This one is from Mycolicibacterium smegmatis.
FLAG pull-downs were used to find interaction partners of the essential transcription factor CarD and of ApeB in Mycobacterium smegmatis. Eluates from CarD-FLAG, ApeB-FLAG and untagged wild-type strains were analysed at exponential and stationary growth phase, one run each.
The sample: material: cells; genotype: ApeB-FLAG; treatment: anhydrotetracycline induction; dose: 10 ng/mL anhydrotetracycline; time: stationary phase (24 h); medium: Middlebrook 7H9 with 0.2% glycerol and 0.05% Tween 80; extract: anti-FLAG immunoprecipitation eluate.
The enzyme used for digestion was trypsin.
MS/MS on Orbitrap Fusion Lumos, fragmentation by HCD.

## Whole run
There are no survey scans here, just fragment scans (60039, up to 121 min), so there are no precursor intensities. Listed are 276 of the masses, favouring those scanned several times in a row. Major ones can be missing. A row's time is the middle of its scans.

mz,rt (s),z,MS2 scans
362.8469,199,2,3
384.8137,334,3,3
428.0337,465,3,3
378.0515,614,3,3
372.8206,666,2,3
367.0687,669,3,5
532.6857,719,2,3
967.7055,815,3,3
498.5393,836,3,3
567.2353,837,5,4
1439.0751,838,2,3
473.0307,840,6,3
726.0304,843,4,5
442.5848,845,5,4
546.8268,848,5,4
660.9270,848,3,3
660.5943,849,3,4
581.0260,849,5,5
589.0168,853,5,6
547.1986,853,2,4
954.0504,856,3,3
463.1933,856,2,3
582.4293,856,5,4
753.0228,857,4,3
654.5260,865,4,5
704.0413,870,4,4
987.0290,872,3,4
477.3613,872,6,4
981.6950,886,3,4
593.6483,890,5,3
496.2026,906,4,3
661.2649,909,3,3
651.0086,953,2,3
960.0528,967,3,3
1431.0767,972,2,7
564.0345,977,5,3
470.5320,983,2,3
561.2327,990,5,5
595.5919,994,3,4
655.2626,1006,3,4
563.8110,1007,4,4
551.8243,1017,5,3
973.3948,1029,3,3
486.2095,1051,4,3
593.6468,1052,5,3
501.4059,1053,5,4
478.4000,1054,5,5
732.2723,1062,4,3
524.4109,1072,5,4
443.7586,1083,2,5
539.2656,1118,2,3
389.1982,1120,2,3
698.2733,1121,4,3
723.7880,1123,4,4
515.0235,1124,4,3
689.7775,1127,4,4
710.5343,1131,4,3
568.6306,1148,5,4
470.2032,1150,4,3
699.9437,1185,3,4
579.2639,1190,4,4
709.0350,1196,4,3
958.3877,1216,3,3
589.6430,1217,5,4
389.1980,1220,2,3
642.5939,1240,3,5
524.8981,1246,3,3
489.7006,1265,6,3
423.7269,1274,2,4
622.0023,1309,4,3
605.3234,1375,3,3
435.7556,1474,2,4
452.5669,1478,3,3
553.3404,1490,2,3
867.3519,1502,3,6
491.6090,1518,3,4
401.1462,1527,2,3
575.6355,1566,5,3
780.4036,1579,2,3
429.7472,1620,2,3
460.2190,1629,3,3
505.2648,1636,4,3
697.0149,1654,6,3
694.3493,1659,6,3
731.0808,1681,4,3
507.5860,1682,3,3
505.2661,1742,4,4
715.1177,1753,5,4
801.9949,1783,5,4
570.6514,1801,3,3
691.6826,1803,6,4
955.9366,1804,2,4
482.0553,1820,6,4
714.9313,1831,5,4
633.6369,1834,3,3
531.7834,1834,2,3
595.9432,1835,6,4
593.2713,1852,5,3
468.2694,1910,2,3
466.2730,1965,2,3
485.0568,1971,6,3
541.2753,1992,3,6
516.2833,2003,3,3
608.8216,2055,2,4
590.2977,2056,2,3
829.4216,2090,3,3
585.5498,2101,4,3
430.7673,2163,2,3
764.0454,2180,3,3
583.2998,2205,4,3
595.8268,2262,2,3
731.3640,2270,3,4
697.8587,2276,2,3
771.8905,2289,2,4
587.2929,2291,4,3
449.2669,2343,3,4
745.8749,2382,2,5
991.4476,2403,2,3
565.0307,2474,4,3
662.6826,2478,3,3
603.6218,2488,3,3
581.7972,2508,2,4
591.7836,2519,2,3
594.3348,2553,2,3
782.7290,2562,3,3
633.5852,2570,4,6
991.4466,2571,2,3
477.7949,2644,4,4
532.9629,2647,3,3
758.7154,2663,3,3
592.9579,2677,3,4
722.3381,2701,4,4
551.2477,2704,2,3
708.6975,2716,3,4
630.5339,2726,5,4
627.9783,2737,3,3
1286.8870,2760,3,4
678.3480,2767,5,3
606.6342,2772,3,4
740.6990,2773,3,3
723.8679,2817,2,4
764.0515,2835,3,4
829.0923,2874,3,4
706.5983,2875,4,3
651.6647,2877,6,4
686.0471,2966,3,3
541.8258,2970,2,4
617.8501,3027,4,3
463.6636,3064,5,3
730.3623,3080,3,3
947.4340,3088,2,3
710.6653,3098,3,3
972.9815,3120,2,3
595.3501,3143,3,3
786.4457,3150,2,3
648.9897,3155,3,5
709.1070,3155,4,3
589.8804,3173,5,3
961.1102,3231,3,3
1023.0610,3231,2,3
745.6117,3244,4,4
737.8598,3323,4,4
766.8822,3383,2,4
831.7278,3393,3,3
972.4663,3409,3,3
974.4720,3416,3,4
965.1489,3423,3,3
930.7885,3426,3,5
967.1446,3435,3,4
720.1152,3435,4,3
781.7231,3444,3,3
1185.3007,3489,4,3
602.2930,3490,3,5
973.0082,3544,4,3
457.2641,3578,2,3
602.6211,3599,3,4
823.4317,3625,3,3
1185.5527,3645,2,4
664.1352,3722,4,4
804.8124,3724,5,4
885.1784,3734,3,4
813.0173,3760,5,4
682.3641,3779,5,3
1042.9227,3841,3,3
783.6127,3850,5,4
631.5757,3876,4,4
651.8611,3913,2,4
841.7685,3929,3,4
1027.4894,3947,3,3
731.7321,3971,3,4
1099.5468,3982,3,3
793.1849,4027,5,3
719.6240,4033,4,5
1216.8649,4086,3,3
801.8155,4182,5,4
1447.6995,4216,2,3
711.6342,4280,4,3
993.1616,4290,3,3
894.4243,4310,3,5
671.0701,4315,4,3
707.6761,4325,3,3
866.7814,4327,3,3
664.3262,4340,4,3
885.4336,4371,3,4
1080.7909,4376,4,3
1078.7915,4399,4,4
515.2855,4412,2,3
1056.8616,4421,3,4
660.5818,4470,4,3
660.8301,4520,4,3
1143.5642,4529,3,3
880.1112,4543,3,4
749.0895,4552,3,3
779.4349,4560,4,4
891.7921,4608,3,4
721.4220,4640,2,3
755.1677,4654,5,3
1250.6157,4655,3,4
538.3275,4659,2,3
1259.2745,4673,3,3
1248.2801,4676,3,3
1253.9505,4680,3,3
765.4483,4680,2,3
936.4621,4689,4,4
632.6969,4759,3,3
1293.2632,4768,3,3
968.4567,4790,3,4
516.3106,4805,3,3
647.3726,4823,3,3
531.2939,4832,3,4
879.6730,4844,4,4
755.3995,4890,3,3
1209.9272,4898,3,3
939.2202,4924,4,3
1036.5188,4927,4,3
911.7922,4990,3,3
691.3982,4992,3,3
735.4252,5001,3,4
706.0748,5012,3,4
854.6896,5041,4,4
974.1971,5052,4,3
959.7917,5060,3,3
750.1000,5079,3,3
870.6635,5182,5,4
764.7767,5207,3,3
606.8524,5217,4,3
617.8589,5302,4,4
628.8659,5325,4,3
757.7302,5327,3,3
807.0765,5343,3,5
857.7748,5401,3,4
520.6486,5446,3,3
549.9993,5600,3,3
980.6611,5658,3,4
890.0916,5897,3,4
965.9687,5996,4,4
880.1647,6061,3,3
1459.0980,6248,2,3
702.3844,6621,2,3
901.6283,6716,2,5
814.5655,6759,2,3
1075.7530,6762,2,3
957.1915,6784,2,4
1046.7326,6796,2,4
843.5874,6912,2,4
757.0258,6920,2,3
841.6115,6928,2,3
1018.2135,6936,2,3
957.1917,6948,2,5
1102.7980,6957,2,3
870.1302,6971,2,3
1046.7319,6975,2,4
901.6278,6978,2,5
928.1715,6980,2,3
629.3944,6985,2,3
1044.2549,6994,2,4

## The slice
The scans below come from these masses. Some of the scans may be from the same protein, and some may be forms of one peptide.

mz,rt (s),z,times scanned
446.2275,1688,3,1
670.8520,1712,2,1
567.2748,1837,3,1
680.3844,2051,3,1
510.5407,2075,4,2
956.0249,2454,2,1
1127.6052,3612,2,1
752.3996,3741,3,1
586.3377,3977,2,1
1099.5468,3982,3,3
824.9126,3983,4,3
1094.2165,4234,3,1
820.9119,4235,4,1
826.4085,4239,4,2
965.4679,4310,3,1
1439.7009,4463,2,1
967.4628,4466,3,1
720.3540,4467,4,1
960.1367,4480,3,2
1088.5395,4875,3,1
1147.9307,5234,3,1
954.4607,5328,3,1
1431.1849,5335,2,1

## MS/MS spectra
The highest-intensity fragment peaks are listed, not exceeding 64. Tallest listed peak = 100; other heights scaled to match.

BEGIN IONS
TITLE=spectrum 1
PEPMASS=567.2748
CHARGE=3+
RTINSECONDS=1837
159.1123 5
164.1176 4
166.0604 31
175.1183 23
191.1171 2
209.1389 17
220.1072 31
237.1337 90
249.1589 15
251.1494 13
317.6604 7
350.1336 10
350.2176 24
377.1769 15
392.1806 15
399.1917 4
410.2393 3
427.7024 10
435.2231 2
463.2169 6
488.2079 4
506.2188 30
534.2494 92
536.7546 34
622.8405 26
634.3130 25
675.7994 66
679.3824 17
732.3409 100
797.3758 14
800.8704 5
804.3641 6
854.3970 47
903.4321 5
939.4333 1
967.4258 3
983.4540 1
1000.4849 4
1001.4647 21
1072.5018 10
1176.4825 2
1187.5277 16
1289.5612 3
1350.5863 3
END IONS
Annotation:
m/z 175.12: y1 +R
m/z 377.18: y3 +SD
m/z 506.22: y4 +E
m/z 634.31: y5 +K
m/z 317.66: y5(2+)
m/z 797.38: y6 +Y
m/z 399.19: y6(2+)
m/z 854.40: y7 +G
m/z 427.70: y7(2+)
m/z 1001.46: y8 +F
m/z 1072.50: y9 +A
m/z 536.75: y9(2+)
m/z 1187.53: y10 +D
m/z 1350.59: y11 +Y
m/z 675.80: y11(2+)
m/z 732.34: y12(2+) +L
m/z 800.87: y13(2+) +H
m/z 534.25: y13(3+)
m/z 237.13: b2 +VH
m/z 350.22: b3 +L
m/z 903.43: b8
m/z 488.21: y4-18
m/z 983.45: y8-18
m/z 209.14: a2
m/z 251.15: int. HL
m/z 350.13: int. YDA
m/z 392.18: int. LYD
m/z 463.22: int. LYDA
Rank 1: VHLYDAFGYKESDR, 0.99

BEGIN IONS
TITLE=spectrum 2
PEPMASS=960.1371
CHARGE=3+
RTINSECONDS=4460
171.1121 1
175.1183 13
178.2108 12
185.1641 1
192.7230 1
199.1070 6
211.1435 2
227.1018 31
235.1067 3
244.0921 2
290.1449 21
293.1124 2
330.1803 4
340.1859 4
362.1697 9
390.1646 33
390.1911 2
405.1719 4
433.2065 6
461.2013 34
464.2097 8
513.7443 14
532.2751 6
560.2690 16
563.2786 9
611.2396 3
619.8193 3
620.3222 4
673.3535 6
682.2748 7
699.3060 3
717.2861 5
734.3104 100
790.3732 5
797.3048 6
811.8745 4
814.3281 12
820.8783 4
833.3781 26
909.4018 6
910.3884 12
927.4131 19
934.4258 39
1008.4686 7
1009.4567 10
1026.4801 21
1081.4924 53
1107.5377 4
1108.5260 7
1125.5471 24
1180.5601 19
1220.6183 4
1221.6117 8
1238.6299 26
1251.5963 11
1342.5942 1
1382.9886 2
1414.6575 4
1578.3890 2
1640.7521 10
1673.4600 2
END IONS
Annotation:
m/z 175.12: y1 +R
m/z 290.14: y2 +D
m/z 405.17: y3 +D
m/z 734.31: y6 +PTM
m/z 833.38: y7 +V
m/z 934.43: y8 +T
m/z 1081.49: y9 +F
m/z 1180.56: y10 +V
m/z 1251.60: y11 +A
m/z 1414.66: y12 +Y
m/z 1640.75: y14 +PE
m/z 820.88: y14(2+)
m/z 699.31: b7
m/z 814.33: b8 +D
m/z 927.41: b9 +L
m/z 1026.48: b10 +V
m/z 1125.55: b11 +V
m/z 1238.63: b12 +L
m/z 717.29: y6-17
m/z 811.87: y14-18(2+)
m/z 611.24: b6-17
m/z 682.27: b7-17
m/z 797.30: b8-17
m/z 909.40: b9-18
m/z 910.39: b9-17
m/z 1008.47: b10-18
m/z 1009.46: b10-17
m/z 1107.54: b11-18
m/z 1108.53: b11-17
m/z 1220.62: b12-18
m/z 1221.61: b12-17
m/z 171.11: int. AV
m/z 199.11: int. PT
m/z 211.14: int. LP
m/z 227.10: int. PE
m/z 235.11: int. YA
m/z 244.09: int. DQ
m/z 293.11: int. EY
m/z 340.19: int. LPE
m/z 390.16: int. PEY
m/z 461.20: int. PEYA
m/z 560.27: int. PEYAV
Rank 1: QAADQNADLVVLPEYAVFTVPTMDDR, 0.99

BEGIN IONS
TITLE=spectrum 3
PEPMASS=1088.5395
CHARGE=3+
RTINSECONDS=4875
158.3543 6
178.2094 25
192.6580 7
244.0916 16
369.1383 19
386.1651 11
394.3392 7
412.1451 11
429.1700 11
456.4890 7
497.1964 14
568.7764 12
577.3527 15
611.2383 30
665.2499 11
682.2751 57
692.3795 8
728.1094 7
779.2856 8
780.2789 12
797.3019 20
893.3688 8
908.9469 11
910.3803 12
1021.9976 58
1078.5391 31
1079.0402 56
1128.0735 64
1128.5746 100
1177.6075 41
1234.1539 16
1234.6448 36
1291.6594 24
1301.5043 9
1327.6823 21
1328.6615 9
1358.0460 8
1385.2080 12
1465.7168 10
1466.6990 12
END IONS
Annotation:
m/z 577.35: y4
m/z 692.38: y5 +D
m/z 568.78: y9(2+)
m/z 908.95: y15(2+)
m/z 1022.00: y17(2+) +PE
m/z 1078.54: y18(2+) +L
m/z 1128.07: y19(2+) +V
m/z 1177.61: y20(2+) +V
m/z 1234.15: y21(2+) +L
m/z 1291.66: y22(2+) +D
m/z 369.14: b4
m/z 497.20: b5 +Q
m/z 611.24: b6 +N
m/z 682.28: b7 +A
m/z 797.30: b8 +D
m/z 910.38: b9 +L
m/z 1465.72: y12-18
m/z 1466.70: y12-17
m/z 665.25: b7-17
m/z 779.29: b8-18
m/z 780.28: b8-17
m/z 244.09: int. DQ
m/z 386.17: int. AADQ
m/z 429.17: int. ADQN
m/z 1079.04: y18(2+) isotope
m/z 1128.57: y19(2+) isotope
m/z 1234.64: y21(2+) isotope
Rank 1: (-17.03)-QAADQNADLVVLPEYAVFTVPTMDDRFVR, 0.90

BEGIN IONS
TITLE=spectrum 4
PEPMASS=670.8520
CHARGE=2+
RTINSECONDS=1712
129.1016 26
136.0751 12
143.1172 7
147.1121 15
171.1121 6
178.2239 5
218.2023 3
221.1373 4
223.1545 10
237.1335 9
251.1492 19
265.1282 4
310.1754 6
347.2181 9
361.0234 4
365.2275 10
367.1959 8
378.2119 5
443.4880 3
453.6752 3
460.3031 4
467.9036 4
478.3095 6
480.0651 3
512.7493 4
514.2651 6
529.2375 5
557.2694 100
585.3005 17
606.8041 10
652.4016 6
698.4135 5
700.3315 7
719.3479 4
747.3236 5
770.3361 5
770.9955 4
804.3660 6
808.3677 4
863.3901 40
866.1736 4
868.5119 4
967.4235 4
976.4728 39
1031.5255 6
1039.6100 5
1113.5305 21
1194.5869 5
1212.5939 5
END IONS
Annotation:
m/z 147.11: y1 +K
m/z 310.18: y2 +Y
m/z 367.20: y3 +G
m/z 514.27: y4 +F
m/z 585.30: y5 +A
m/z 700.33: y6 +D
m/z 863.39: y7 +Y
m/z 976.47: y8 +L
m/z 1113.53: y9 +H
m/z 557.27: y9(2+)
m/z 1212.59: y10 +V
m/z 606.80: y10(2+)
m/z 365.23: b3 +KVH
m/z 478.31: b4 +L
m/z 1031.53: b9
m/z 1194.59: b10 +Y
m/z 129.10: y1-18
m/z 347.22: b3-18
m/z 460.30: b4-18
m/z 223.15: int. HL-28
m/z 237.13: int. VH
m/z 251.15: int. HL
m/z 529.24: int. HLYD
m/z 136.08: immonium Y
Rank 1: KVHLYDAFGYK, 0.99

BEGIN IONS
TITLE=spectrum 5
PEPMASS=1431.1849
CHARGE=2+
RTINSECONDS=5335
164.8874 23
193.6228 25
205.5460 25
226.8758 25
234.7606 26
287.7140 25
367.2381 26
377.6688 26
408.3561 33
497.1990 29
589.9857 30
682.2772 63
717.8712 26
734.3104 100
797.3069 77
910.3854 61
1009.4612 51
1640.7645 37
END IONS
Compared with scan 2, the neutral mass is about 17.03 Da lighter. Shared peaks include that scan's y6 and y14. Shifted by that mass: that scan's b7 to 682.28, b8 to 797.31, b9 to 910.39, b10 to 1009.46.
Annotation:
m/z 734.31: y6
m/z 1640.76: y14
m/z 497.20: b5
m/z 682.28: b7 +NA
m/z 797.31: b8 +D
m/z 910.39: b9 +L
m/z 1009.46: b10 +V
Rank 1: (-17.03)-QAADQNADLVVLPEYAVFTVPTMDDR, 0.90

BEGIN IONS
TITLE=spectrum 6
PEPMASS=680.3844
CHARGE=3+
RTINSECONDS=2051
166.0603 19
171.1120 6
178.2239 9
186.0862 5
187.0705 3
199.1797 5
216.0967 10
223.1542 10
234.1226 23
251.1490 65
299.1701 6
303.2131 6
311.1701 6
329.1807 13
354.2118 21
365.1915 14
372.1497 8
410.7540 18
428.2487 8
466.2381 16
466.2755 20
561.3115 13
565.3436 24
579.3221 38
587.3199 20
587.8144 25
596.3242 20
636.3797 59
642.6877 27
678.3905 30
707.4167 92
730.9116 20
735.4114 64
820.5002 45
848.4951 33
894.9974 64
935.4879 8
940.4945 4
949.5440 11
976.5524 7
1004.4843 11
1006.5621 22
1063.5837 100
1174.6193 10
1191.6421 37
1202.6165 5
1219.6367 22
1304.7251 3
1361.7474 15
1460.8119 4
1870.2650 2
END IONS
Annotation:
m/z 303.21: y2 +RK
m/z 466.28: y3 +Y
m/z 565.34: y4 +V
m/z 636.38: y5 +A
m/z 707.42: y6 +A
m/z 354.21: y6(2+)
m/z 820.50: y7 +I
m/z 410.75: y7(2+)
m/z 949.54: y8 +E
m/z 1006.56: y9 +G
m/z 1063.58: y10 +G
m/z 1191.64: y11 +Q
m/z 596.32: y11(2+)
m/z 1304.73: y12 +I
m/z 1361.75: y13 +G
m/z 1460.81: y14 +V
m/z 730.91: y14(2+)
m/z 895.00: y17(2+) +NTL
m/z 642.69: y18(3+) +H
m/z 251.15: b2 +IH
m/z 365.19: b3 +N
m/z 466.24: b4 +T
m/z 579.32: b5 +L
m/z 678.39: b6 +V
m/z 735.41: b7 +G
m/z 848.50: b8 +I
m/z 976.55: b9 +Q
m/z 1219.64: b12 +GGE
m/z 1174.62: y11-17
m/z 587.32: y11-18(2+)
m/z 587.81: y11-17(2+)
m/z 561.31: b5-18
m/z 1202.62: b12-17
m/z 223.15: a2
m/z 171.11: int. GI
m/z 186.09: int. QG
m/z 187.07: int. GE
m/z 216.10: int. NT
m/z 299.17: int. GIQ
m/z 311.17: int. NTL-18
m/z 329.18: int. NTL
m/z 372.15: int. QGGE
m/z 428.25: int. NTLV
Rank 1: IHNTLVGIQGGEIAAVYRK, 0.99

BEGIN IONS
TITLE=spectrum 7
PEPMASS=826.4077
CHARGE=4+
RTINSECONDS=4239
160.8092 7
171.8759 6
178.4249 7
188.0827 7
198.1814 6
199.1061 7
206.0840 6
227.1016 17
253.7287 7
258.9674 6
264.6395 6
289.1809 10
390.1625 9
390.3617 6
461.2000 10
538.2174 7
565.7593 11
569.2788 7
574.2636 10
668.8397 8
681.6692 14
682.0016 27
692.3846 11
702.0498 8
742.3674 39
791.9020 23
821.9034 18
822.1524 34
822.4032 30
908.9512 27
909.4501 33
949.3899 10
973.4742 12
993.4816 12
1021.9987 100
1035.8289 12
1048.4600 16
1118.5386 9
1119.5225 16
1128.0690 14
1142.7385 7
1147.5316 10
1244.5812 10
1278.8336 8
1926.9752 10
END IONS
Annotation:
m/z 289.18: y4(2+)
m/z 692.38: y5 +D
m/z 668.84: y11(2+)
m/z 742.37: y12(2+) +F
m/z 791.90: y13(2+) +V
m/z 908.95: y15(2+) +YA
m/z 973.47: y16(2+) +E
m/z 1022.00: y17(2+) +P
m/z 681.67: y17(3+)
m/z 1128.07: y19(2+) +VL
m/z 949.39: b9
m/z 1048.46: b10 +V
m/z 1147.53: b11 +V
m/z 1118.54: y9-18
m/z 1119.52: y9-17
m/z 821.90: precursor-18(4+)
m/z 822.15: precursor-17(4+)
m/z 199.11: int. PT
m/z 227.10: int. PE
m/z 390.16: int. PEY
m/z 461.20: int. PEYA
m/z 682.00: y17(3+) isotope
m/z 822.40: precursor-17(4+) isotope
m/z 909.45: y15(2+) isotope
Rank 1: QAADQNADLVVLPEYAVFTVPTMDDRFVR, carrying a sodium ion in place of a proton (+21.982 Da) at an undetermined site, 0.40

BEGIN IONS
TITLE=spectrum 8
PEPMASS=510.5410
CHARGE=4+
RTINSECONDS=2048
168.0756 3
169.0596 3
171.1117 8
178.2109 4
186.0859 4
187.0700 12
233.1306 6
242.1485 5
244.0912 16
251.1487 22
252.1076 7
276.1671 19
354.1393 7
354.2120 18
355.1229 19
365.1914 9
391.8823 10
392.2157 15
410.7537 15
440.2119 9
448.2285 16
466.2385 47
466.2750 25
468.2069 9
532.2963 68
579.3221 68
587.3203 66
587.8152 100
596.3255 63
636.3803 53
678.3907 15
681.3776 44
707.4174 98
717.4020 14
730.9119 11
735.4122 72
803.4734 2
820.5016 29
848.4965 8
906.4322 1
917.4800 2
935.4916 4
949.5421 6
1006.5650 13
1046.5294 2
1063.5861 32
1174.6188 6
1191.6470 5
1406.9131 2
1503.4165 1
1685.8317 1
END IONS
The same neutral mass as scan 6, at another charge and at about the same time. Recurring here: that scan's y7, y7(2+), y8, y9, y10, y11, y11(2+) and y14(2+).
Annotation:
m/z 466.28: y3 +YRK
m/z 636.38: y5 +AV
m/z 707.42: y6 +A
m/z 354.21: y6(2+)
m/z 820.50: y7 +I
m/z 410.75: y7(2+)
m/z 949.54: y8 +E
m/z 1006.57: y9 +G
m/z 1063.59: y10 +G
m/z 532.30: y10(2+)
m/z 1191.65: y11 +Q
m/z 596.33: y11(2+)
m/z 681.38: y13(2+) +GI
m/z 730.91: y14(2+) +V
m/z 251.15: b2 +IH
m/z 365.19: b3 +N
m/z 466.24: b4 +T
m/z 579.32: b5 +L
m/z 678.39: b6 +V
m/z 735.41: b7 +G
m/z 848.50: b8 +I
m/z 803.47: y7-17
m/z 1174.62: y11-17
m/z 587.32: y11-18(2+)
m/z 587.82: y11-17(2+)
m/z 448.23: b4-18
m/z 717.40: b7-18
m/z 169.06: int. GE-18
m/z 171.11: int. GI
m/z 186.09: int. QG
m/z 187.07: int. GE
m/z 242.15: int. IQ
m/z 244.09: int. GGE
m/z 252.11: int. HN
Rank 1: IHNTLVGIQGGEIAAVYRK, 0.99

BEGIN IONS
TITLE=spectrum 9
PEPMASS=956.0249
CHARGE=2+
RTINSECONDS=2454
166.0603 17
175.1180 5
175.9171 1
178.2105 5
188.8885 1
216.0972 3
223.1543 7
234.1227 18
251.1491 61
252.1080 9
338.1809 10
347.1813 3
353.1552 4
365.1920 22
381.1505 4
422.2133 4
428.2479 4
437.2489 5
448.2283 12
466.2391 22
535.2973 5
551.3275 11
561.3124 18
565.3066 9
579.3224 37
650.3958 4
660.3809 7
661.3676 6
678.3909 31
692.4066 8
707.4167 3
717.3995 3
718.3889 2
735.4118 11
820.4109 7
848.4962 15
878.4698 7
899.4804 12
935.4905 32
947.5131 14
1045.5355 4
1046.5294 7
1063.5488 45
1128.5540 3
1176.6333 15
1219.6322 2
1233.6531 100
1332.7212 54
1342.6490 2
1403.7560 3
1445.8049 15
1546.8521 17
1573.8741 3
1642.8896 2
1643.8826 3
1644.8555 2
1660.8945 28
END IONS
Compared with scan 6, this peptide measures about 128.10 Da lighter. The peaks in common include that scan's b2, b3, b4, b5, b6, b7, b8 and b12. Moved by the same mass: that scan's y2 to 175.12 (y1 here), y3 to 338.18 (y2 here), y4 to 437.25 (y3 here), y7 to 692.41 (y6 here), y9 to 878.47 (y8 here).
Annotation:
m/z 175.12: y1 +R
m/z 338.18: y2 +Y
m/z 437.25: y3 +V
m/z 692.41: y6 +IAA
m/z 878.47: y8 +GE
m/z 935.49: y9 +G
m/z 1063.55: y10 +Q
m/z 1176.63: y11 +I
m/z 1233.65: y12 +G
m/z 1445.80: y14 +LV
m/z 1546.85: y15 +T
m/z 1660.89: y16 +N
m/z 899.48: y17(2+) +H
m/z 251.15: b2 +IH
m/z 365.19: b3 +N
m/z 466.24: b4 +T
m/z 579.32: b5 +L
m/z 678.39: b6 +V
m/z 735.41: b7 +G
m/z 848.50: b8 +I
m/z 1219.63: b12
m/z 1332.72: b13 +I
m/z 1403.76: b14 +A
m/z 1573.87: b16 +AV
m/z 1045.54: y10-18
m/z 1046.53: y10-17
m/z 1642.89: y16-18
m/z 1643.88: y16-17
m/z 347.18: b3-18
m/z 448.23: b4-18
m/z 561.31: b5-18
m/z 660.38: b6-18
m/z 661.37: b6-17
m/z 717.40: b7-18
m/z 718.39: b7-17
m/z 223.15: a2
m/z 551.33: a5
m/z 650.40: a6
m/z 707.42: a7
m/z 947.51: precursor-17(2+)
m/z 216.10: int. NT
m/z 252.11: int. HN
m/z 353.16: int. HNT
m/z 428.25: int. NTLV
Rank 1: IHNTLVGIQGGEIAAVYR, 0.99

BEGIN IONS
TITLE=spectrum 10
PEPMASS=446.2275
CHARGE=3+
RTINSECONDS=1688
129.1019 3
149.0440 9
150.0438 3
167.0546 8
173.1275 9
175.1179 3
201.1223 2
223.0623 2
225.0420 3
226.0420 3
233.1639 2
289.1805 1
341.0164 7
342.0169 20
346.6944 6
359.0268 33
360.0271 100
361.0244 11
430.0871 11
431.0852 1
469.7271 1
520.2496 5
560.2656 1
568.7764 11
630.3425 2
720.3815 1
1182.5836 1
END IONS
Annotation:
m/z 175.12: y1 +R
m/z 289.18: y4(2+) +RFV
m/z 346.69: y5(2+) +D
m/z 469.73: y7(2+) +MD
m/z 520.25: y8(2+) +T
m/z 568.78: y9(2+) +P
m/z 201.12: b2 +TV
m/z 560.27: y9-17(2+)
m/z 173.13: a2
Rank 1: TVPTMDDRFVR, 0.98

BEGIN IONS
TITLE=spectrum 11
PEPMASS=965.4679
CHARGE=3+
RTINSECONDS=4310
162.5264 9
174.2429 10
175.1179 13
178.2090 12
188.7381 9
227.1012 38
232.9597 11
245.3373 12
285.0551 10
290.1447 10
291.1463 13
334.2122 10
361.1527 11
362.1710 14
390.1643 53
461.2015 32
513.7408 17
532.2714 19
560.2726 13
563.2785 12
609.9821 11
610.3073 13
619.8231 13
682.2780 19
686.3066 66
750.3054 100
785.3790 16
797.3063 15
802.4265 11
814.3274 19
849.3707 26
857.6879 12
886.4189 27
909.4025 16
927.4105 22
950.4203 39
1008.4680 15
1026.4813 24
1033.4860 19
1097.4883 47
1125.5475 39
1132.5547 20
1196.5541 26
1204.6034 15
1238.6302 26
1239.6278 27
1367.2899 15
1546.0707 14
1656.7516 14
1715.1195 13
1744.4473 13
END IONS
Against scan 2, the neutral mass is about 15.99 Da heavier. The peaks in common include that scan's b8, b9, b10, b11, b12, y1 and y2. Moved by the same mass: scan 2's y6 to 750.31, y7 to 849.37, y8 to 950.42, y9 to 1097.49, y10 to 1196.55.
Annotation:
m/z 175.12: y1 +R
m/z 290.14: y2 +D
m/z 750.31: y6
m/z 849.37: y7 +V
m/z 950.42: y8 +T
m/z 1097.49: y9 +F
m/z 1196.55: y10 +V
m/z 1656.75: y14
m/z 814.33: b8
m/z 927.41: b9 +L
m/z 1026.48: b10 +V
m/z 1125.55: b11 +V
m/z 1238.63: b12 +L
m/z 686.31: y6-64
m/z 785.38: y7-64
m/z 886.42: y8-64
m/z 1033.49: y9-64
m/z 1132.55: y10-64
m/z 682.28: b7-17
m/z 797.31: b8-17
m/z 909.40: b9-18
m/z 1008.47: b10-18
m/z 227.10: int. PE
m/z 390.16: int. PEY
m/z 461.20: int. PEYA
m/z 560.27: int. PEYAV
m/z 1239.63: b12 isotope
Rank 1: QAADQNADLVVLPEYAVFTVPTM(+15.99)DDR, 0.90

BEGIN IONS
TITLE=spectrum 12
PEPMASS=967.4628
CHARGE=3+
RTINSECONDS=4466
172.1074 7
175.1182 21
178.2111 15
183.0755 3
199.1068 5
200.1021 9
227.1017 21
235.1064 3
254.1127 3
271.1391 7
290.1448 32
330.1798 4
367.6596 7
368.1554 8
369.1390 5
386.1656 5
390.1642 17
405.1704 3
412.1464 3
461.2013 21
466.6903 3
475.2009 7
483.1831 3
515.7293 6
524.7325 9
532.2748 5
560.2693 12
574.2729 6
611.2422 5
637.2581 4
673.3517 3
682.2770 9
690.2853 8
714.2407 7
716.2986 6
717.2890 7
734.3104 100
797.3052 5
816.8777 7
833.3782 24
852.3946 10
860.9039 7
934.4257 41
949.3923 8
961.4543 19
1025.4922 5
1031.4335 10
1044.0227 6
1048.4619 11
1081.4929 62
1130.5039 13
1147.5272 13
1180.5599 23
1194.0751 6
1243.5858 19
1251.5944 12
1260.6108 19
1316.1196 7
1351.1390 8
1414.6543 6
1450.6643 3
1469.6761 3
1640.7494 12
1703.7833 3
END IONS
Against scan 2, this peptide measures about 21.98 Da heavier. Recurring here: scan 2's y6, y7, y8, y9, y10, y11, y12 and y14. Shifted by that mass: scan 2's b9 to 949.39, b10 to 1048.46, b11 to 1147.53, b12 to 1260.61.
Annotation:
m/z 175.12: y1 +R
m/z 290.14: y2 +D
m/z 405.17: y3 +D
m/z 637.26: y5 +TM
m/z 734.31: y6 +P
m/z 367.66: y6(2+)
m/z 833.38: y7 +V
m/z 934.43: y8 +T
m/z 1081.49: y9 +F
m/z 1180.56: y10 +V
m/z 1251.59: y11 +A
m/z 1414.65: y12 +Y
m/z 1640.75: y14 +PE
m/z 1194.08: y21(2+)
m/z 1351.14: y24(2+) +ADQ
m/z 200.10: b2 +QA
m/z 271.14: b3 +A
m/z 386.17: b4 +D
m/z 949.39: b9
m/z 1048.46: b10 +V
m/z 1147.53: b11 +V
m/z 1260.61: b12 +L
m/z 716.30: y6-18
m/z 717.29: y6-17
m/z 183.08: b2-17
m/z 254.11: b3-17
m/z 368.16: b4-18
m/z 369.14: b4-17
m/z 611.24: b6-17
m/z 682.28: b7-17
m/z 1031.43: b10-17
m/z 1130.50: b11-17
m/z 1243.59: b12-17
m/z 1469.68: b14-17
m/z 1703.78: b16-17
m/z 172.11: a2
m/z 961.45: precursor-18(3+)
m/z 199.11: int. PT
m/z 227.10: int. PE
m/z 235.11: int. YA
m/z 390.16: int. PEY
m/z 461.20: int. PEYA
m/z 560.27: int. PEYAV
Rank 1: QAADQNADLVVLPEYAVFTVPTMDDR and a sodium ion in place of a proton (+21.982 Da), position not fixed by the fragments, 0.90

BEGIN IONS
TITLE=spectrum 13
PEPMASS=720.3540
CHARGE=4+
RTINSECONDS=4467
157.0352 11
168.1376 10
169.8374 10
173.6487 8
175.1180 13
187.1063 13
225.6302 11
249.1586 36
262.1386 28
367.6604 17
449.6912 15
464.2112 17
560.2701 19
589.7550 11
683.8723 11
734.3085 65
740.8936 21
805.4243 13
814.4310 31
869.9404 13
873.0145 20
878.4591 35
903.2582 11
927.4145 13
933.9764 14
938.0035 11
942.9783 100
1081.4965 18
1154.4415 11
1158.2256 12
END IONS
Same neutral mass as scan 2, in a different charge state and at about the same time. The peaks in common include that scan's b9, y1, y6 and y9.
Annotation:
m/z 175.12: y1 +R
m/z 734.31: y6
m/z 367.66: y6(2+)
m/z 1081.50: y9 +FTV
m/z 927.41: b9
m/z 560.27: int. PEYAV
Rank 1: QAADQNADLVVLPEYAVFTVPTMDDR, 0.60

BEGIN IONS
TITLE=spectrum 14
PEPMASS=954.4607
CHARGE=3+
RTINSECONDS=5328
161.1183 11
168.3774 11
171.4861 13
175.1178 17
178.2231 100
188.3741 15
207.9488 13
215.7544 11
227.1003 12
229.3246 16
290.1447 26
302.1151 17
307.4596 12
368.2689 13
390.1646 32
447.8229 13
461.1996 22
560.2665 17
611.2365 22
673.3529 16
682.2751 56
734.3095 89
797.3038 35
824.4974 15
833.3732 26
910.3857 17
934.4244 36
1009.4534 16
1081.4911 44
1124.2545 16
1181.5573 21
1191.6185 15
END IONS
The same neutral mass as scan 5, at another charge and at about the same time. Recurring here: scan 5's b7, b8, b9, b10 and y6.
Annotation:
m/z 175.12: y1 +R
m/z 290.14: y2 +D
m/z 734.31: y6
m/z 833.37: y7 +V
m/z 934.42: y8 +T
m/z 1081.49: y9 +F
m/z 611.24: b6
m/z 682.28: b7 +A
m/z 797.30: b8 +D
m/z 910.39: b9 +L
m/z 1009.45: b10 +V
m/z 227.10: int. PE
m/z 390.16: int. PEY
m/z 461.20: int. PEYA
m/z 560.27: int. PEYAV
Rank 1: (-17.03)-QAADQNADLVVLPEYAVFTVPTMDDR, 0.90

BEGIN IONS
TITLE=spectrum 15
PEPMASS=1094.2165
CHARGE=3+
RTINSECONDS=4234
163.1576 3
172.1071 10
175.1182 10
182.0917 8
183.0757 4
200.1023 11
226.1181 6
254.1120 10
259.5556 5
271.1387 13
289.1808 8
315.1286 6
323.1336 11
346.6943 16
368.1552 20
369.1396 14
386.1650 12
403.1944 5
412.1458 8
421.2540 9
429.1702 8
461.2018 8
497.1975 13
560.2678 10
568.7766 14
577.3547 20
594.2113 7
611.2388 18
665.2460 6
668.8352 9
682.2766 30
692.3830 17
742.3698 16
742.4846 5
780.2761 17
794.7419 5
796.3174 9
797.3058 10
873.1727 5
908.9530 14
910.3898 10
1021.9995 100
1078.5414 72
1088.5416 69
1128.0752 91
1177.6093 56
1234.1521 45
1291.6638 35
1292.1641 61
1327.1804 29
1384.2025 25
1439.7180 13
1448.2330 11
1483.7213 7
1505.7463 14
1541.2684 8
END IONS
Against scan 3, this peptide measures about 17.03 Da heavier. The peaks in common include that scan's y9(2+), y15(2+), y17(2+), y18(2+), y19(2+), y20(2+), y21(2+) and y22(2+). Moved by the same mass: scan 3's b4 to 386.17.
Annotation:
m/z 175.12: y1 +R
m/z 421.25: y3 +FV
m/z 577.35: y4 +R
m/z 289.18: y4(2+)
m/z 692.38: y5 +D
m/z 346.69: y5(2+)
m/z 568.78: y9(2+)
m/z 668.84: y11(2+) +TV
m/z 1483.72: y12 +F
m/z 742.37: y12(2+)
m/z 908.95: y15(2+) +YAV
m/z 1022.00: y17(2+) +PE
m/z 1078.54: y18(2+) +L
m/z 1128.08: y19(2+) +V
m/z 1177.61: y20(2+) +V
m/z 1234.15: y21(2+) +L
m/z 1291.66: y22(2+) +D
m/z 1327.18: y23(2+) +A
m/z 1384.20: y24(2+) +N
m/z 1448.23: y25(2+) +Q
m/z 1505.75: y26(2+) +D
m/z 1541.27: y27(2+) +A
m/z 200.10: b2 +QA
m/z 271.14: b3 +A
m/z 386.17: b4 +D
m/z 560.27: y9-17(2+)
m/z 1439.72: y25-17(2+)
m/z 182.09: b2-18
m/z 183.08: b2-17
m/z 254.11: b3-17
m/z 368.16: b4-18
m/z 369.14: b4-17
m/z 497.20: b5-17
m/z 611.24: b6-17
m/z 682.28: b7-17
m/z 796.32: b8-18
m/z 797.31: b8-17
m/z 910.39: b9-17
m/z 172.11: a2
m/z 1088.54: precursor-17(3+)
m/z 315.13: int. ADQ
m/z 429.17: int. ADQN
m/z 461.20: int. PEYA
m/z 1292.16: y22(2+) isotope
Rank 1: QAADQNADLVVLPEYAVFTVPTMDDRFVR, 0.99

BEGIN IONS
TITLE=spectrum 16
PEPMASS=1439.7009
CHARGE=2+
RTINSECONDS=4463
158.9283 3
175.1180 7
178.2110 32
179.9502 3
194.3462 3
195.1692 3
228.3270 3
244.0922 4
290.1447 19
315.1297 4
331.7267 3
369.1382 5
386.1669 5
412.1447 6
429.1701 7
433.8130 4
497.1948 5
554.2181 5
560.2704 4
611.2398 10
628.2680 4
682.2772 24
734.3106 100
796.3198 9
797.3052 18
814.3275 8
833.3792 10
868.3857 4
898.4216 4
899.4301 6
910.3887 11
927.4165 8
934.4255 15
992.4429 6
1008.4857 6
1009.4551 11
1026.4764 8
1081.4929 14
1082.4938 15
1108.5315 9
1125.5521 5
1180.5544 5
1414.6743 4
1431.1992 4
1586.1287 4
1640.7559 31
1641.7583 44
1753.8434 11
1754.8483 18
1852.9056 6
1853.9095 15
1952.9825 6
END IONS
Same neutral mass as scan 2, at another charge and at about the same time. Recurring here: that scan's y2, y6, y7, y8, y9, y10, y12 and y14.
Annotation:
m/z 175.12: y1 +R
m/z 290.14: y2 +D
m/z 734.31: y6
m/z 833.38: y7 +V
m/z 934.43: y8 +T
m/z 1081.49: y9 +F
m/z 1180.55: y10 +V
m/z 1414.67: y12 +YA
m/z 1640.76: y14 +PE
m/z 1753.84: y15 +L
m/z 1852.91: y16 +V
m/z 386.17: b4
m/z 628.27: b6 +QN
m/z 814.33: b8 +AD
m/z 927.42: b9 +L
m/z 1026.48: b10 +V
m/z 1125.55: b11 +V
m/z 369.14: b4-17
m/z 497.19: b5-17
m/z 611.24: b6-17
m/z 682.28: b7-17
m/z 796.32: b8-18
m/z 797.31: b8-17
m/z 910.39: b9-17
m/z 1009.46: b10-17
m/z 1108.53: b11-17
m/z 244.09: int. DQ
m/z 315.13: int. ADQ
m/z 429.17: int. ADQN
m/z 560.27: int. PEYAV
m/z 1082.49: y9 isotope
m/z 1641.76: y14 isotope
m/z 1754.85: y15 isotope
Rank 1: QAADQNADLVVLPEYAVFTVPTMDDR, 0.99

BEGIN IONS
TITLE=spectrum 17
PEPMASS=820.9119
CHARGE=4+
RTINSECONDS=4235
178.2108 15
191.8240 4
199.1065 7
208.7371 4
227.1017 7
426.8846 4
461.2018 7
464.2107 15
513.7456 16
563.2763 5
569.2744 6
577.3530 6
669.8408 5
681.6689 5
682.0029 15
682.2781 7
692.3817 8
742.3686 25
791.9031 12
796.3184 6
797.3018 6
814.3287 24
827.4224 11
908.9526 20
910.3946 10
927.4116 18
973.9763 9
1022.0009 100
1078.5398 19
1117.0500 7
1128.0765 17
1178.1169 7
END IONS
Same neutral mass as scan 15, in a different charge state and at about the same time. Shared peaks include scan 15's y4, y5, y12(2+), y15(2+), y17(2+), y18(2+) and y19(2+).
Annotation:
m/z 577.35: y4
m/z 692.38: y5 +D
m/z 742.37: y12(2+)
m/z 791.90: y13(2+) +V
m/z 827.42: y14(2+) +A
m/z 908.95: y15(2+) +Y
m/z 1022.00: y17(2+) +PE
m/z 681.67: y17(3+)
m/z 1078.54: y18(2+) +L
m/z 1128.08: y19(2+) +V
m/z 814.33: b8
m/z 927.41: b9 +L
m/z 682.28: b7-17
m/z 796.32: b8-18
m/z 797.30: b8-17
m/z 910.39: b9-17
m/z 199.11: int. PT
m/z 227.10: int. PE
m/z 461.20: int. PEYA
Rank 1: QAADQNADLVVLPEYAVFTVPTMDDRFVR, 0.90

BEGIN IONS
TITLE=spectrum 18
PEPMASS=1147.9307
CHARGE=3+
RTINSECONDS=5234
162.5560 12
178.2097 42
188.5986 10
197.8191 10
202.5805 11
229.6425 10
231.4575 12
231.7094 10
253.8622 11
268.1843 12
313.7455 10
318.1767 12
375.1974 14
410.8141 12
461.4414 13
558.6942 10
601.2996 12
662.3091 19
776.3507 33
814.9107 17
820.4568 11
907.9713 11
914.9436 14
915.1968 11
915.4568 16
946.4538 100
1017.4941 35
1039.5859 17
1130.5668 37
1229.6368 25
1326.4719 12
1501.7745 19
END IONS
Annotation:
m/z 318.18: y3 +NGK
m/z 375.20: y4 +G
m/z 662.31: y7 +ESA
m/z 776.35: y8 +N
m/z 946.45: y10 +GI
m/z 1017.49: y11 +A
m/z 1130.57: y12 +I
m/z 1229.64: y13 +V
m/z 814.91: b17(2+)
m/z 914.94: b19(2+) +AE
Rank 1: TAEALDGSSVTRLAQAGAELGLTVIAGINESAGNGK, 0.90

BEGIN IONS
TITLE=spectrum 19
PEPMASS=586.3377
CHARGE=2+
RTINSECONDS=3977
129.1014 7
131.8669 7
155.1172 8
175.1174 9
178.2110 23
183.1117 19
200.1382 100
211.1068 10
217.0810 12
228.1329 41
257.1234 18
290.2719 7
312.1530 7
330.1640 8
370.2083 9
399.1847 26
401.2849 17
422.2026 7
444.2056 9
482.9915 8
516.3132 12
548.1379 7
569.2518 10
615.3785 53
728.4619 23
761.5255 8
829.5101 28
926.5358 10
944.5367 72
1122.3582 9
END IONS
Annotation:
m/z 175.12: y1 +R
m/z 401.28: y3 +LL
m/z 516.31: y4 +D
m/z 615.38: y5 +V
m/z 728.46: y6 +I
m/z 829.51: y7 +T
m/z 944.54: y8 +D
m/z 228.13: b2 +NL
m/z 444.21: b4 +DT
m/z 211.11: b2-17
m/z 200.14: a2
m/z 217.08: int. DT
m/z 312.15: int. LDT-18
m/z 330.16: int. LDT
Rank 1: NLDTIVDLLR, 0.99

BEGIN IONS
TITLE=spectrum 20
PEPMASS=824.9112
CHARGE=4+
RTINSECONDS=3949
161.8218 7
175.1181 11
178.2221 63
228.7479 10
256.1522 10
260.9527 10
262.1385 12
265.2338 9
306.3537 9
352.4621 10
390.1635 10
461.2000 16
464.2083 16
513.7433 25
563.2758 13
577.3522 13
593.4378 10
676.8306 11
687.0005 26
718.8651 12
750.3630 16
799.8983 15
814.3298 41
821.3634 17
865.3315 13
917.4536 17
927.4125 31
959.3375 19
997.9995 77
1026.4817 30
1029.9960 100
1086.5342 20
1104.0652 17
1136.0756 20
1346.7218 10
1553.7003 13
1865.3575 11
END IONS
Compared with scan 15, the neutral mass is about 15.99 Da heavier. The peaks in common include scan 15's y1 and y4. Shifted by that mass, divided by the ion's charge: that scan's y11(2+) to 676.83, y12(2+) to 750.36, y17(2+) to 1030.00, y18(2+) to 1086.53, y19(2+) to 1136.08.
Annotation:
m/z 175.12: y1 +R
m/z 577.35: y4 +RFV
m/z 676.83: y11(2+)
m/z 750.36: y12(2+) +F
m/z 799.90: y13(2+) +V
m/z 1030.00: y17(2+)
m/z 687.00: y17(3+)
m/z 1086.53: y18(2+) +L
m/z 1136.08: y19(2+) +V
m/z 814.33: b8
m/z 927.41: b9 +L
m/z 1026.48: b10 +V
m/z 998.00: y17-64(2+)
m/z 390.16: int. PEY
m/z 461.20: int. PEYA
Rank 1: QAADQNADLVVLPEYAVFTVPTM(+15.99)DDRFVR, 0.90

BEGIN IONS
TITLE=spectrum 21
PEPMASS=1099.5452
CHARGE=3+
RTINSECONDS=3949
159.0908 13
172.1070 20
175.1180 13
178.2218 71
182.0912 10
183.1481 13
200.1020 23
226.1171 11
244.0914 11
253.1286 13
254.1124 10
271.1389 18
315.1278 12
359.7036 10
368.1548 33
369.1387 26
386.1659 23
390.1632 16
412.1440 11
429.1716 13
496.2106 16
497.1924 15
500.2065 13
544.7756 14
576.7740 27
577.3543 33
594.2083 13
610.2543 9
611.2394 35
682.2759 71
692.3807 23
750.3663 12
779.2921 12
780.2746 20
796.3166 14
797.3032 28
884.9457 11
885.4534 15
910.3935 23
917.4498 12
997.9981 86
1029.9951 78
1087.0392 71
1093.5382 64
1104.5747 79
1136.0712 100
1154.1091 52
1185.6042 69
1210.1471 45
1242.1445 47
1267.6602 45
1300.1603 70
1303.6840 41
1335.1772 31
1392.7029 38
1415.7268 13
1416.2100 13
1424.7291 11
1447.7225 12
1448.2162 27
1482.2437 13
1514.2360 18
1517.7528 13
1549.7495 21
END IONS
Same neutral mass as scan 20, at another charge and at about the same time. The peaks in common include that scan's y1, y4, y12(2+), y17(2+) and y19(2+).
Annotation:
m/z 175.12: y1 +R
m/z 577.35: y4 +RFV
m/z 692.38: y5 +D
m/z 576.77: y9(2+)
m/z 750.37: y12(2+) +FTV
m/z 1030.00: y17(2+)
m/z 1136.07: y19(2+) +VL
m/z 1185.60: y20(2+) +V
m/z 1242.14: y21(2+) +L
m/z 1335.18: y23(2+) +AD
m/z 200.10: b2 +QA
m/z 271.14: b3 +A
m/z 386.17: b4 +D
m/z 544.78: y9-64(2+)
m/z 998.00: y17-64(2+)
m/z 1210.15: y21-64(2+)
m/z 182.09: b2-18
m/z 253.13: b3-18
m/z 254.11: b3-17
m/z 368.15: b4-18
m/z 369.14: b4-17
m/z 496.21: b5-18
m/z 497.19: b5-17
m/z 610.25: b6-18
m/z 611.24: b6-17
m/z 682.28: b7-17
m/z 796.32: b8-18
m/z 797.30: b8-17
m/z 910.39: b9-17
m/z 172.11: a2
m/z 1093.54: precursor-18(3+)
m/z 244.09: int. DQ
m/z 315.13: int. ADQ
m/z 390.16: int. PEY
m/z 429.17: int. ADQN
Rank 1: QAADQNADLVVLPEYAVFTVPTM(+15.99)DDRFVR, 0.90

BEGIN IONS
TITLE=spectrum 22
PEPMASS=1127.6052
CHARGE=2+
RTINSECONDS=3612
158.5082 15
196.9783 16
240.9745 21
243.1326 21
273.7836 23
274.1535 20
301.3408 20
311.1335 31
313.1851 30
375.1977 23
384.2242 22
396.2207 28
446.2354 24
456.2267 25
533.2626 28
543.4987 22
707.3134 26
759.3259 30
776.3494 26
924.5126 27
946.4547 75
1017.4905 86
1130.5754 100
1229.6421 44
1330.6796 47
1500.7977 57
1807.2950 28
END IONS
Against scan 18, the neutral mass is about 1187.57 Da lighter. Shared peaks include that scan's y4, y8, y10, y11, y12 and y13.
Annotation:
m/z 375.20: y4
m/z 446.24: y5 +A
m/z 533.26: y6 +S
m/z 776.35: y8 +NE
m/z 946.45: y10 +GI
m/z 1017.49: y11 +A
m/z 1130.58: y12 +I
m/z 1229.64: y13 +V
m/z 1330.68: y14 +T
m/z 1500.80: y16 +GL
m/z 313.19: b3 +LAQ
m/z 384.22: b4 +A
m/z 924.51: b10
m/z 759.33: y8-17
m/z 243.13: int. EL
Rank 1: LAQAGAELGLTVIAGINESAGNGK, 0.99

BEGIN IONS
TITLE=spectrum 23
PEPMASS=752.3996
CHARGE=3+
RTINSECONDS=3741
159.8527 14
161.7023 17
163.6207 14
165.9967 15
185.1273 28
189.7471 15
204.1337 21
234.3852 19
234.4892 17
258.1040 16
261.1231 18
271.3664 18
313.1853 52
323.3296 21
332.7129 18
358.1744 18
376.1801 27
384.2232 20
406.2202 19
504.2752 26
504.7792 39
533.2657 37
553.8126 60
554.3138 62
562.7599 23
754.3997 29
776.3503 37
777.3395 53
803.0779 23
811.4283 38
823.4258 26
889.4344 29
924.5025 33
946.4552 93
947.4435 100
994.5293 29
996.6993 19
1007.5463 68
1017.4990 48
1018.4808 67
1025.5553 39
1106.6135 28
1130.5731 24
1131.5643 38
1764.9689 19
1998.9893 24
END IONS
Annotation:
m/z 204.13: y2 +GK
m/z 376.18: y4 +GN(+0.98)
m/z 777.34: y8
m/z 947.44: y10 +GI
m/z 1018.48: y11 +A
m/z 1131.56: y12 +I
m/z 185.13: b2 +LA
m/z 313.19: b3 +Q
m/z 384.22: b4 +A
m/z 754.40: b8
m/z 811.43: b9 +G
m/z 924.50: b10 +L
m/z 1025.56: b11 +T
m/z 1007.55: b11-18
m/z 1106.61: b12-18
Rank 1: LAQAGAELGLTVIAGINESAGN(+0.98)GK, 0.25; or LAQAGAELGLTVIAGIN(+0.98)ESAGNGK, 0.15
Too few site-determining ions to place the modification firmly.

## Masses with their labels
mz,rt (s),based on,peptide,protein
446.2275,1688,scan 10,TVPTMDDRFVR,Nitrilase/cyanide hydratase and apolipoprotein N-acyltransferase (A0QXL6)
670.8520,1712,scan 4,KVHLYDAFGYK,Nitrilase/cyanide hydratase and apolipoprotein N-acyltransferase (A0QXL6)
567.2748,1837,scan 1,VHLYDAFGYKESDR,Nitrilase/cyanide hydratase and apolipoprotein N-acyltransferase (A0QXL6)
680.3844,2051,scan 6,IHNTLVGIQGGEIAAVYRK,Nitrilase/cyanide hydratase and apolipoprotein N-acyltransferase (A0QXL6)
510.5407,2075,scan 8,IHNTLVGIQGGEIAAVYRK,Nitrilase/cyanide hydratase and apolipoprotein N-acyltransferase (A0QXL6)
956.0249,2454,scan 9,IHNTLVGIQGGEIAAVYR,Nitrilase/cyanide hydratase and apolipoprotein N-acyltransferase (A0QXL6)
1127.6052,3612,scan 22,LAQAGAELGLTVIAGINESAGNGK,Nitrilase/cyanide hydratase and apolipoprotein N-acyltransferase (A0QXL6)
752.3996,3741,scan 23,LAQAGAELGLTVIAGINESAGN(+0.98)GK (only a guess),"Nitrilase/cyanide hydratase and apolipoprotein N-acyltransferase (A0QXL6), if the peptide is right"
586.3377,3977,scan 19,NLDTIVDLLR,Nitrilase/cyanide hydratase and apolipoprotein N-acyltransferase (A0QXL6)
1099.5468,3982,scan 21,QAADQNADLVVLPEYAVFTVPTM(+15.99)DDRFVR,Nitrilase/cyanide hydratase and apolipoprotein N-acyltransferase (A0QXL6)
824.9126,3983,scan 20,QAADQNADLVVLPEYAVFTVPTM(+15.99)DDRFVR,Nitrilase/cyanide hydratase and apolipoprotein N-acyltransferase (A0QXL6)
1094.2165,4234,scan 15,QAADQNADLVVLPEYAVFTVPTMDDRFVR,Nitrilase/cyanide hydratase and apolipoprotein N-acyltransferase (A0QXL6)
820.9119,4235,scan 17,QAADQNADLVVLPEYAVFTVPTMDDRFVR,Nitrilase/cyanide hydratase and apolipoprotein N-acyltransferase (A0QXL6)
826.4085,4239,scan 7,"QAADQNADLVVLPEYAVFTVPTMDDRFVR, carrying a sodium ion in place of a proton (+21.982 Da) at an undetermined site (only a guess)","Nitrilase/cyanide hydratase and apolipoprotein N-acyltransferase (A0QXL6), if the peptide is right"
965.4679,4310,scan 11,QAADQNADLVVLPEYAVFTVPTM(+15.99)DDR,Nitrilase/cyanide hydratase and apolipoprotein N-acyltransferase (A0QXL6)
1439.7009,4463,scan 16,QAADQNADLVVLPEYAVFTVPTMDDR,Nitrilase/cyanide hydratase and apolipoprotein N-acyltransferase (A0QXL6)
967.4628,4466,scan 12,QAADQNADLVVLPEYAVFTVPTMDDR + a sodium ion in place of a proton (+21.982 Da) (site open),Nitrilase/cyanide hydratase and apolipoprotein N-acyltransferase (A0QXL6)
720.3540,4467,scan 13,QAADQNADLVVLPEYAVFTVPTMDDR (uncertain),"Nitrilase/cyanide hydratase and apolipoprotein N-acyltransferase (A0QXL6), if the peptide is right"
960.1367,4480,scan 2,QAADQNADLVVLPEYAVFTVPTMDDR,Nitrilase/cyanide hydratase and apolipoprotein N-acyltransferase (A0QXL6)
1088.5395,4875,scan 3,(-17.03)-QAADQNADLVVLPEYAVFTVPTMDDRFVR,Nitrilase/cyanide hydratase and apolipoprotein N-acyltransferase (A0QXL6)
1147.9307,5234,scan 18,TAEALDGSSVTRLAQAGAELGLTVIAGINESAGNGK,Nitrilase/cyanide hydratase and apolipoprotein N-acyltransferase (A0QXL6)
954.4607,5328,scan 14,(-17.03)-QAADQNADLVVLPEYAVFTVPTMDDR,Nitrilase/cyanide hydratase and apolipoprotein N-acyltransferase (A0QXL6)
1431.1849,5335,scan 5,(-17.03)-QAADQNADLVVLPEYAVFTVPTMDDR,Nitrilase/cyanide hydratase and apolipoprotein N-acyltransferase (A0QXL6)

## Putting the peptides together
- Scans 1, 2, 3, 4, 5, 6, 8, 9, 10, 11, 12, 14, 15, 16, 17, 18, 19, 20, 21 and 22: 10 peptides of Nitrilase/cyanide hydratase and apolipoprotein N-acyltransferase (MSMEG_3347, A0QXL6). These scans cover residues 19-126 of its 265 residues. Scans 7, 13 and 23 may belong here too.